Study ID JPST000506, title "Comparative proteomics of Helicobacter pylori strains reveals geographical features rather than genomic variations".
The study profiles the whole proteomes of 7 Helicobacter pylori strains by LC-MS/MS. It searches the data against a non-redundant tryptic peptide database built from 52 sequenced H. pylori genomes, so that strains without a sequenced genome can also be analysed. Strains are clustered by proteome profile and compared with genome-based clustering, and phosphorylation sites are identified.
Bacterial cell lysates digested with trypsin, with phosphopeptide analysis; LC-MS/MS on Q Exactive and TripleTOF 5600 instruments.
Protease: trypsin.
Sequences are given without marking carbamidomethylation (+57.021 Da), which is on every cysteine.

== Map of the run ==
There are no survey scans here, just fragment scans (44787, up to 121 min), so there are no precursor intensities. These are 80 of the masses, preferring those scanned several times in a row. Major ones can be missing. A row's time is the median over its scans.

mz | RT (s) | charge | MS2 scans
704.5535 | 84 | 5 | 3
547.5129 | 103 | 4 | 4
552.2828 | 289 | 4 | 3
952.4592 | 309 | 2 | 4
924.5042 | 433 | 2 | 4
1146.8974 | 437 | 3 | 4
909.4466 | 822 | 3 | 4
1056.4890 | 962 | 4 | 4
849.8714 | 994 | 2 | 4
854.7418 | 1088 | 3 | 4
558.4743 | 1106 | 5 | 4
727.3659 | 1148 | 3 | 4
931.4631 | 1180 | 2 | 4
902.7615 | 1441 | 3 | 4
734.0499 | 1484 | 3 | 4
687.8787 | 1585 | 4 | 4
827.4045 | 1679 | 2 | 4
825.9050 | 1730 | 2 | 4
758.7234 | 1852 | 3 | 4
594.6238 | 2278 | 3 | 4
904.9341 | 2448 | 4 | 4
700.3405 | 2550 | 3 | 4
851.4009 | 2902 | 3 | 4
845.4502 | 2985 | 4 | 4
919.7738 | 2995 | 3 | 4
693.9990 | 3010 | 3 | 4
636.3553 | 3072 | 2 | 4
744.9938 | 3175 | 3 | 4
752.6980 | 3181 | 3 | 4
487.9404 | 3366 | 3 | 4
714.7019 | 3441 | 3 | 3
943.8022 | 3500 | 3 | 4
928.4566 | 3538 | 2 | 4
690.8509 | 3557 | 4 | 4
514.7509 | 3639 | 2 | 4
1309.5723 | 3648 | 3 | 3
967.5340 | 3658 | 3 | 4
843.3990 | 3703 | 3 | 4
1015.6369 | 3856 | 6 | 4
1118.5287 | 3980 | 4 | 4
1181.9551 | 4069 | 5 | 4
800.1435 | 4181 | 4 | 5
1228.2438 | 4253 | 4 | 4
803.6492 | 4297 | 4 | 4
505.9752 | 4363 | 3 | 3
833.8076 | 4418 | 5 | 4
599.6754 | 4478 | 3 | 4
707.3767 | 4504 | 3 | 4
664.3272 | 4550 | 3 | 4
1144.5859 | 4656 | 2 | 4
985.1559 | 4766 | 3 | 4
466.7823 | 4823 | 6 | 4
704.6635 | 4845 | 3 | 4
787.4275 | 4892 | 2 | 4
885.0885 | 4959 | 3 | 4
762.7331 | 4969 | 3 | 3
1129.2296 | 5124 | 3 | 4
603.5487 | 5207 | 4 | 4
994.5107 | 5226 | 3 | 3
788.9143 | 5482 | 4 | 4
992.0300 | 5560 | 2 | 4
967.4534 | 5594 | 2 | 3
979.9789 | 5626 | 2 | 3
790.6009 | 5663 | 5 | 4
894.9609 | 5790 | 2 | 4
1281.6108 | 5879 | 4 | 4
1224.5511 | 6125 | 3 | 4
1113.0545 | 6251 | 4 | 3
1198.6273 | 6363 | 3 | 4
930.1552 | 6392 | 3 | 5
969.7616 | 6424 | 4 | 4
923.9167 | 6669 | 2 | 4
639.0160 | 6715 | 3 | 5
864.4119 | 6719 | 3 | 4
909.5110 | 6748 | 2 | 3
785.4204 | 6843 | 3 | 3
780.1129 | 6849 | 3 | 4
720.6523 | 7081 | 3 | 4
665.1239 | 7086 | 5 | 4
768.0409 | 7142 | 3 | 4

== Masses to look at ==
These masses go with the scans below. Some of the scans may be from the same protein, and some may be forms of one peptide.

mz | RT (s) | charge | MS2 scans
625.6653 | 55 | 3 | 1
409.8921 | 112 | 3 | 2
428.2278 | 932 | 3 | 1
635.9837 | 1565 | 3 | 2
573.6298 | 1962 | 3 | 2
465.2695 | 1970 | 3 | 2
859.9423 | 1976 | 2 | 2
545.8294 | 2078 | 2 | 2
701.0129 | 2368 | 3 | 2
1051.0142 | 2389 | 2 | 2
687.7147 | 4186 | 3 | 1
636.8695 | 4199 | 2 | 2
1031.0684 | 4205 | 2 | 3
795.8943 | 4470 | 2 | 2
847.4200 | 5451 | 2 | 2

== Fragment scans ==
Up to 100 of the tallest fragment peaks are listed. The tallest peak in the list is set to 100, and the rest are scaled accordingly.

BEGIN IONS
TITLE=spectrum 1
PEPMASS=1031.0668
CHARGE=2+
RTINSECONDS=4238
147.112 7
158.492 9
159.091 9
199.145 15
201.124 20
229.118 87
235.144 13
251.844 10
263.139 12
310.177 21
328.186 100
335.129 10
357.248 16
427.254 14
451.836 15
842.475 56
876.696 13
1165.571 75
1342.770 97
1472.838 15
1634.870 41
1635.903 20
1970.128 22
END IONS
Top candidate: EVVVYEPNLFQATITPLK [strong, 90%]
Assigned peaks:
147.112  y(1)
199.145  int(VV)
201.124  a(2)
229.118  b(2)
235.144  int(VY-28)
263.139  int(VY)
310.177  b(3)-18
328.186  b(3)
357.248  y(3)
427.254  b(4)
1342.770  y(12)
1634.870  y(14)

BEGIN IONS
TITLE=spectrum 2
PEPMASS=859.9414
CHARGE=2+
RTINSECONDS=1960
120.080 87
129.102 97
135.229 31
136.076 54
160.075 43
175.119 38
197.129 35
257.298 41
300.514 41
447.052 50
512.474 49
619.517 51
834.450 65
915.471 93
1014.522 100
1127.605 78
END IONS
Top candidate: KYDANLVDFTTYLR [strong, 90%]
Assigned peaks:
120.080  Imm-F
136.076  Imm-Y
175.119  y(1)
915.471  y(7)
1014.522  y(8)
1127.605  y(9)

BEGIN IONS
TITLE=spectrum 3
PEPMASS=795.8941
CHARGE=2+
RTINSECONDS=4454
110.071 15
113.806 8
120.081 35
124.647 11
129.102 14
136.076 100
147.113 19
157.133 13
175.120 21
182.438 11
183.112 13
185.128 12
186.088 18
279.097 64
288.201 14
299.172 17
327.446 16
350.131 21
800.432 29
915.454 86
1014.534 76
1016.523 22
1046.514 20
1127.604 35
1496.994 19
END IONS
Relative to scan 2, this peptide measures about 128.09 Da lighter. The peaks in common include that scan's y(1), y(7), y(8) and y(9).
Top candidate: YDANLVDFTTYLR [very strong, 99%]
Assigned peaks:
120.081  Imm-F
136.076  Imm-Y
175.120  y(1)
186.088  int(AN)
279.097  b(2)
288.201  y(2)
299.172  int(ANL)
350.131  b(3)
800.432  y(6)
915.454  y(7)
1014.534  y(8)
1127.604  y(9)

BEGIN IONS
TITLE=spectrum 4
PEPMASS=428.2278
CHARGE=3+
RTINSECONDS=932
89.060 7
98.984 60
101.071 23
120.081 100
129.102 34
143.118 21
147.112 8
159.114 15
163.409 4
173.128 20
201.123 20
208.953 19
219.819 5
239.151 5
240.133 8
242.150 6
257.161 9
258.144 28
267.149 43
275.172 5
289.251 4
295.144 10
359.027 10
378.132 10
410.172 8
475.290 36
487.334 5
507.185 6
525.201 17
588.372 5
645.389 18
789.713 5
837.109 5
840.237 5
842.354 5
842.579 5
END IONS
Top candidate: FFDDIGLSLQK [very strong, 99%]
Assigned peaks:
101.071  Imm-Q
120.081  Imm-F
129.102  y(1)-18
147.112  y(1)
173.128  int(LS-28)
201.123  int(LS)
242.150  int(LQ)
257.161  y(2)-18
258.144  y(2)-17
267.149  a(2)
275.172  y(2)
295.144  b(2)
378.132  int(FDD)
410.172  b(3)
475.290  y(4)
507.185  b(4)-18
525.201  b(4)
588.372  y(5)
645.389  y(6)

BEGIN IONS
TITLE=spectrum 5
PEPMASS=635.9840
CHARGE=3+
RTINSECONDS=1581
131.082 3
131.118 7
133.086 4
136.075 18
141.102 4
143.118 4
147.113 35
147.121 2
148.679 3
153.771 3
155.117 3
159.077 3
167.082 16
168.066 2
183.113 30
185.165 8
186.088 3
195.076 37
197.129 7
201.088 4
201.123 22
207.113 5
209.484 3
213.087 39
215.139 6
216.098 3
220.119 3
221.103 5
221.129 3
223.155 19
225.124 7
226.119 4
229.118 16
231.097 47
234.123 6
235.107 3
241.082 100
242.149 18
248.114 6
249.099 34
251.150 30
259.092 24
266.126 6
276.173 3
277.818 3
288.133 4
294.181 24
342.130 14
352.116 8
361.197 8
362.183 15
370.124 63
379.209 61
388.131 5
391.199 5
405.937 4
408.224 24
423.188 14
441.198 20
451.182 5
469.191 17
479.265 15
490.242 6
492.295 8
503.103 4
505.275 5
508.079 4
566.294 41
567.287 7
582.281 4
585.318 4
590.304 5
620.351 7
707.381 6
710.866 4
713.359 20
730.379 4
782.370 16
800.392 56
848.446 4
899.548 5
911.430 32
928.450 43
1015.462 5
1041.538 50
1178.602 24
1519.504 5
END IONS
Top candidate: EEEVLQHLQSFSANFK [very strong, 99%]
Assigned peaks:
131.082  int(SA-28)
147.113  y(1)
159.077  int(SA)
186.088  int(AN)
201.123  int(EV-28)
207.113  int(SF-28)
216.098  int(QS)
223.155  int(HL-28)
229.118  int(EV)
231.097  a(2)
235.107  int(SF)
241.082  b(2)-18
242.149  int(LQ)
251.150  int(HL)
259.092  b(2)
266.126  int(QH)
276.173  y(2)-18
294.181  y(2)
370.124  b(3)-18
379.209  int(LQH)
388.131  b(3)
391.199  y(3)-17
408.224  y(3)
469.191  b(4)-18
479.265  y(4)
492.295  int(LQHL)
566.294  y(5)
582.281  b(5)-18
713.359  y(6)
800.392  y(7)
911.430  y(8)-17
928.450  y(8)
1041.538  y(9)
1178.602  y(10)

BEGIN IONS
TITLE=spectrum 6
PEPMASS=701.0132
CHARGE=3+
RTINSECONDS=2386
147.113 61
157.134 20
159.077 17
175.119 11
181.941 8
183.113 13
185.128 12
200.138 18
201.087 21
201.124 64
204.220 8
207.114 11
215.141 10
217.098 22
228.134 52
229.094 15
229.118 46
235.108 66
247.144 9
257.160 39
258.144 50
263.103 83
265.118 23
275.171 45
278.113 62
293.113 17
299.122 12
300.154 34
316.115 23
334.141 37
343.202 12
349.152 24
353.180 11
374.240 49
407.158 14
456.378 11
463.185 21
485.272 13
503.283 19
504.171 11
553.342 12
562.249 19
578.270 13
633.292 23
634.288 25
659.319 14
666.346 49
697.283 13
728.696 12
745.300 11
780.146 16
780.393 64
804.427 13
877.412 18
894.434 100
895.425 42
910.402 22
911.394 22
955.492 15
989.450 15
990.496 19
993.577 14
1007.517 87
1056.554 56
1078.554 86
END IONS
Top candidate: FDAEVAYNLALNNYEVQK [very strong, 99%]
Assigned peaks:
147.113  y(1)
157.134  int(LA-28)
185.128  int(LA)
200.138  int(NL-28)
201.087  int(AE)
201.124  int(EV-28)
228.134  int(NL)
229.094  int(NN)
229.118  int(EV)
235.108  a(2)
257.160  y(2)-18
258.144  y(2)-17
263.103  b(2)
265.118  int(YE-28)
275.171  y(2)
278.113  int(YN)
293.113  int(YE)
300.154  int(AEV)
316.115  int(DAE)
334.141  b(3)
349.152  int(AYN)
374.240  y(3)
407.158  int(NYE)
463.185  b(4)
485.272  y(4)-18
503.283  y(4)
562.249  b(5)
633.292  b(6)
666.346  y(5)
780.393  y(6)
877.412  y(7)-17
894.434  y(7)
895.425  y(7) iso1
910.402  b(8)
911.394  b(8) iso1
990.496  y(8)-17
1007.517  y(8)
1078.554  y(9)

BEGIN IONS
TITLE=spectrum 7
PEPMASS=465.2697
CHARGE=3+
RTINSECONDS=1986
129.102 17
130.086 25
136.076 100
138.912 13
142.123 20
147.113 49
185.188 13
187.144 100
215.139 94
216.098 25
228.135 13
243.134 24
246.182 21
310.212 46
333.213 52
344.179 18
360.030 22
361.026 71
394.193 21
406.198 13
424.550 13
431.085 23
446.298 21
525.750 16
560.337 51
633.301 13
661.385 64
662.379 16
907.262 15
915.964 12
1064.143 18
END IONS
Top candidate: LTLEYLTNLSVK [very strong, 99%]
Assigned peaks:
129.102  y(1)-18
130.086  y(1)-17
136.076  Imm-Y
147.113  y(1)
187.144  a(2)
215.139  b(2)
216.098  int(TN)
228.135  int(NL)
243.134  int(LE)
246.182  y(2)
310.212  b(3)-18
333.213  y(3)
344.179  int(TLE)
406.198  int(LEY)
446.298  y(4)
560.337  y(5)
661.385  y(6)
662.379  y(6) iso1

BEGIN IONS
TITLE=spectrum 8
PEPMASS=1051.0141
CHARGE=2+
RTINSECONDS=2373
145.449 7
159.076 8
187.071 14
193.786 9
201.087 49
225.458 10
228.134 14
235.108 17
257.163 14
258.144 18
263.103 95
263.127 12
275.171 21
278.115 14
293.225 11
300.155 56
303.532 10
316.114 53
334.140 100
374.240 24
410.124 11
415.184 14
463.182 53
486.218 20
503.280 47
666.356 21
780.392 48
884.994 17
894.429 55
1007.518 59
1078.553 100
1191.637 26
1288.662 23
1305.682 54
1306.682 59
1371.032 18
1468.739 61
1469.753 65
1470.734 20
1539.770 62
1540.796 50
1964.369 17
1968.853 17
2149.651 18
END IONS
Same neutral mass as scan 6, in a different charge state and at about the same time. Recurring here: that scan's b(4), y(2), y(3), y(4), y(6), y(7), y(8) and y(9).
Top candidate: FDAEVAYNLALNNYEVQK [very strong, 99%]
Assigned peaks:
159.076  int(DA-28)
187.071  int(DA)
201.087  int(AE)
228.134  int(NL)
235.108  a(2)
257.163  y(2)-18
258.144  y(2)-17
263.103  b(2)
275.171  y(2)
278.115  int(YN)
300.155  int(AEV)
316.114  int(DAE)
334.140  b(3)
374.240  y(3)
415.184  int(DAEV)
463.182  b(4)
503.280  y(4)
780.392  y(6)
894.429  y(7)
1007.518  y(8)
1078.553  y(9)
1191.637  y(10)
1288.662  y(11)-17
1305.682  y(11)
1306.682  y(11) iso1
1468.739  y(12)
1469.753  y(12) iso1
1470.734  y(12) iso2
1539.770  y(13)
1540.796  y(13) iso1

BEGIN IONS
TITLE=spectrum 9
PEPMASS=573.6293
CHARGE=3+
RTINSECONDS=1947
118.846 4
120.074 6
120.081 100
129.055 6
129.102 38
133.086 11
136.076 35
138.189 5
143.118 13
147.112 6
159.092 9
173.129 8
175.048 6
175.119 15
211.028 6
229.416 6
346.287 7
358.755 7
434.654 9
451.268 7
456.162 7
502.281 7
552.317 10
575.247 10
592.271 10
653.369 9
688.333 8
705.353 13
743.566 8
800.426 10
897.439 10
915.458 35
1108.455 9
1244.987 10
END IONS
Against scan 3, this peptide measures about 128.09 Da heavier. The peaks in common include scan 3's y(1), y(6) and y(7).
Top candidate: KYDANLVDFTTYLR [very strong, 99%]
Assigned peaks:
120.081  Imm-F
136.076  Imm-Y
175.119  y(1)
451.268  y(3)
552.317  y(4)
575.247  b(5)-17
592.271  b(5)
653.369  y(5)
688.333  b(6)-17
705.353  b(6)
800.426  y(6)
897.439  y(7)-18
915.458  y(7)

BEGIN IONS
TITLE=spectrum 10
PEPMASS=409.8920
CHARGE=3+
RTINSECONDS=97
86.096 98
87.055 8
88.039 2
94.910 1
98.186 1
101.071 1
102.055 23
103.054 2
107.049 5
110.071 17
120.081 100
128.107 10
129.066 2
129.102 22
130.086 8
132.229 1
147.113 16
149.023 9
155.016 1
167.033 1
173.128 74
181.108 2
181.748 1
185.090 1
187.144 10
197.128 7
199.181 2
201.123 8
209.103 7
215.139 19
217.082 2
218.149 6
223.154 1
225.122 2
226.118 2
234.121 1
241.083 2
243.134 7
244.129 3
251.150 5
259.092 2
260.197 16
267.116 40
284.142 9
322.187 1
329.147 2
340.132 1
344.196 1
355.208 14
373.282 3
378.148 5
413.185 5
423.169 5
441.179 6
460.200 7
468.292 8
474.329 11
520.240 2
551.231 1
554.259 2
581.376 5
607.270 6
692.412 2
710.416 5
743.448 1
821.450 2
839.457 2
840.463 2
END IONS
Top candidate: DKTDFFTILK [very strong, 99%]
Assigned peaks:
86.096  Imm-L/I
88.039  a(1)
120.081  Imm-F
129.102  y(1)-18
130.086  y(1)-17
147.113  y(1)
187.144  y(3)^2
197.128  int(TI-18)
215.139  int(TI)
217.082  int(TD)
226.118  b(2)-18
244.129  b(2)
260.197  y(2)
373.282  y(3)
460.200  b(4)
474.329  y(4)
607.270  b(5)

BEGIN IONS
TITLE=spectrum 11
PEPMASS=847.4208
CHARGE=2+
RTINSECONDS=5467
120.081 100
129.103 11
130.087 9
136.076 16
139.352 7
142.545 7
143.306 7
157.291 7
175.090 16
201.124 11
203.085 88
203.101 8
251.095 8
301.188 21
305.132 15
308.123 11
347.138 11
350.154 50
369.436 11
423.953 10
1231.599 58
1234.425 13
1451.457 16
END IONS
Top candidate: AMFLPTLDANYYFK [weak, 60%]; or other [weak, 40%]
Assigned peaks:
120.081  Imm-F
129.103  y(1)-18
130.087  y(1)-17
136.076  Imm-Y
175.090  a(2)
203.085  b(2)
350.154  b(3)
1231.599  y(10)

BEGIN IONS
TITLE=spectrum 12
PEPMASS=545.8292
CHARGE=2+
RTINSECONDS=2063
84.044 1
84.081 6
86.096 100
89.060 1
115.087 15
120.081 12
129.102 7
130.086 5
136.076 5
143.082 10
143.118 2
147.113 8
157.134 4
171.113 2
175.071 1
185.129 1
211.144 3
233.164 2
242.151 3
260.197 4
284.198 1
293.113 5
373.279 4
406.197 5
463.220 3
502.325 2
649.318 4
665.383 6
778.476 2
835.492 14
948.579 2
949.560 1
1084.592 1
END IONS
Top candidate: AALGLYELLK [very strong, 99%]
Assigned peaks:
84.044  Imm-E-18
84.081  Imm-K-17
86.096  Imm-L/I
115.087  a(2)
129.102  y(1)-18
130.086  y(1)-17
136.076  Imm-Y
143.082  b(2)
143.118  int(LG-28)
147.113  y(1)
157.134  int(AL-28)
171.113  int(LG)
185.129  int(AL)
242.151  int(ALG)
260.197  y(2)
284.198  int(LGL)
293.113  int(YE)
373.279  y(3)
406.197  int(LYE)
463.220  int(GLYE)
502.325  y(4)
665.383  y(5)
778.476  y(6)
835.492  y(7)
948.579  y(8)

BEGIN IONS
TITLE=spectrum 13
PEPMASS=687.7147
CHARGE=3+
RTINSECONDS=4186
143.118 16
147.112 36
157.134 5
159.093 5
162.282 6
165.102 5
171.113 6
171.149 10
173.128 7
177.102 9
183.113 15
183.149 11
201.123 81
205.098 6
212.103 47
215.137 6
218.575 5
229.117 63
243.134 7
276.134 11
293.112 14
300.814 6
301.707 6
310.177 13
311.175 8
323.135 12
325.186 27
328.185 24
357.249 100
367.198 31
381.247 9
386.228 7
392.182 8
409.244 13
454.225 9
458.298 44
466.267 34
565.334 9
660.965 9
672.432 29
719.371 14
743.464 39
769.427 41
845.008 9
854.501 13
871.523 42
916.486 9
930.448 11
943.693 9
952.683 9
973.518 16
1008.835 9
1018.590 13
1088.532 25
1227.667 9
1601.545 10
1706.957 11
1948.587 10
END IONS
The same neutral mass as scan 1, at another charge. Shared peaks include scan 1's b(2), b(3), y(1) and y(3).
Top candidate: EVVVYEPNLFQATITPLK [very strong, 99%]
Assigned peaks:
147.112  y(1)
201.123  a(2)
212.103  int(PN)
215.137  int(TI)
229.117  b(2)
276.134  int(FQ)
293.112  int(YE)
310.177  b(3)-18
325.186  int(PNL)
328.185  b(3)
357.249  y(3)
392.182  int(VYE)
409.244  b(4)-18
454.225  int(EPNL)
458.298  y(4)
672.432  y(6)
743.464  y(7)
854.501  y(8)-17
871.523  y(8)
930.448  b(8)
1018.590  y(9)

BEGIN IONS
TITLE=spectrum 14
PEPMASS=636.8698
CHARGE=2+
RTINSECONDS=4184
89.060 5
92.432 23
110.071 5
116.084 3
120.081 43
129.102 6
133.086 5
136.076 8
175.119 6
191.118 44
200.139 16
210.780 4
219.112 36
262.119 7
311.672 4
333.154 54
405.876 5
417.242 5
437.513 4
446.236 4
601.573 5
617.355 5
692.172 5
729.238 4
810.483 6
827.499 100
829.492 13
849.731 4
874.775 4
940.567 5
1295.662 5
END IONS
Top candidate: AFNLPLSLIER [very strong, 99%]
Assigned peaks:
120.081  Imm-F
175.119  y(1)
191.118  a(2)
219.112  b(2)
262.119  int(FN)
333.154  b(3)
417.242  y(3)
446.236  b(4)
617.355  y(5)
810.483  y(7)-17
827.499  y(7)
940.567  y(8)

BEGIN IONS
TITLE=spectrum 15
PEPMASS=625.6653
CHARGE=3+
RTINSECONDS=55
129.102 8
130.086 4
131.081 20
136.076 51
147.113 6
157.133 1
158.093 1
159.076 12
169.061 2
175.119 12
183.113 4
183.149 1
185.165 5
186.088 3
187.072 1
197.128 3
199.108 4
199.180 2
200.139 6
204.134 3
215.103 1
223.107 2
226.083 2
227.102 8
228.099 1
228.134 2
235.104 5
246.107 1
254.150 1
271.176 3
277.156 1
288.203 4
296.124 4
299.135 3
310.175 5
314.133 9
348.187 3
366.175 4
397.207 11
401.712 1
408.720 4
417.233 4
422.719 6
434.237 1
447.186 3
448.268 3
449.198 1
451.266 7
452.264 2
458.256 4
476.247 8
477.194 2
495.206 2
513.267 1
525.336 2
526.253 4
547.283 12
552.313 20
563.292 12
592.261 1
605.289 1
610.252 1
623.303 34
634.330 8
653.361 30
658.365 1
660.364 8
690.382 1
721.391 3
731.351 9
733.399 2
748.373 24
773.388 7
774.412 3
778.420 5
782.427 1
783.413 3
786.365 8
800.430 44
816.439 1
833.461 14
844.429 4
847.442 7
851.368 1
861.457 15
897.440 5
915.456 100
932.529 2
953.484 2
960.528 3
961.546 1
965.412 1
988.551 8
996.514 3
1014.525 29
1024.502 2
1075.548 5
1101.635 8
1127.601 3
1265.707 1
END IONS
Against scan 2, the neutral mass is about 156.11 Da heavier. Shared peaks include that scan's y(1), y(7), y(8) and y(9).
Top candidate: RKYDANLVDFTTYLR [very strong, 99%]
Assigned peaks:
136.076  Imm-Y
158.093  y(1)-17
159.076  int(DA-28)
175.119  y(1)
186.088  int(AN)
187.072  int(DA)
200.139  int(NL-28)
215.103  int(VD)
228.134  int(NL)
271.176  y(2)-17
277.156  int(YL)
288.203  y(2)
366.175  b(6)-17^2
422.719  b(7)-17^2
434.237  y(3)-17
448.268  b(3)
451.266  y(3)
452.264  y(3) iso1
552.313  y(4)
563.292  b(4)
634.330  b(5)
653.361  y(5)
731.351  b(6)-17
748.373  b(6)
800.430  y(6)
833.461  a(7)
844.429  b(7)-17
861.457  b(7)
897.440  y(7)-18
915.456  y(7)
932.529  a(8)
960.528  b(8)
961.546  b(8) iso1
996.514  y(8)-18
1014.525  y(8)
1075.548  b(9)
1127.601  y(9)

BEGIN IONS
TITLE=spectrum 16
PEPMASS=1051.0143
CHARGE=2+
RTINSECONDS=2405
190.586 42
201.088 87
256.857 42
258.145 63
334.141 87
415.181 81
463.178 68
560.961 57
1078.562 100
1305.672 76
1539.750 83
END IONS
Same precursor as scan 8. The peaks in common include scan 8's b(3), b(4), y(9), y(11) and y(13).
Top candidate: FDAEVAYNLALNNYEVQK [strong, 90%]
Assigned peaks:
201.088  int(AE)
258.145  y(2)-17
334.141  b(3)
415.181  int(DAEV)
463.178  b(4)
1078.562  y(9)
1305.672  y(11)
1539.750  y(13)

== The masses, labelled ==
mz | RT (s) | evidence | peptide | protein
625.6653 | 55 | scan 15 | RKYDANLVDFTTYLR | hefA
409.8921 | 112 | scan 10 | DKTDFFTILK | lolA
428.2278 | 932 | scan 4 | FFDDIGLSLQK | hefA
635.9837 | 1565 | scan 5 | EEEVLQHLQSFSANFK | a variant or close relative of lolA
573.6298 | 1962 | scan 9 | KYDANLVDFTTYLR | hefA
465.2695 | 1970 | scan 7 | LTLEYLTNLSVK | hefA
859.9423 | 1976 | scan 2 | KYDANLVDFTTYLR | hefA
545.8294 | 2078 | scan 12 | AALGLYELLK | hefA
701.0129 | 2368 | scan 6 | FDAEVAYNLALNNYEVQK | hefA
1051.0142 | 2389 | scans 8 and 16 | FDAEVAYNLALNNYEVQK | hefA
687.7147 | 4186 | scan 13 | EVVVYEPNLFQATITPLK | lolA
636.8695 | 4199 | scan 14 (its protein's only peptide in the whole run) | AFNLPLSLIER | ybeY (rests on one peptide)
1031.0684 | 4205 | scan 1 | EVVVYEPNLFQATITPLK | lolA
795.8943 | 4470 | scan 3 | YDANLVDFTTYLR | hefA
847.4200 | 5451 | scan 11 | AMFLPTLDANYYFK (uncertain) | hefA, if the peptide is right

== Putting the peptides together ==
- Scans 1, 5, 10 and 13: 3 peptides of Outer-membrane lipoprotein carrier protein (lolA, Q9ZL58) or of its close relatives.
- Scans 2, 3, 4, 6, 7, 8, 9, 12, 15 and 16: 7 peptides of Outer-membrane protein of the hefABC efflux system (hefA, A0A238GUZ6). These scans cover residues 83-92, 263-274, 356-366, 424-438 and 444-461 of its 477 residues. Scan 11 may belong here too.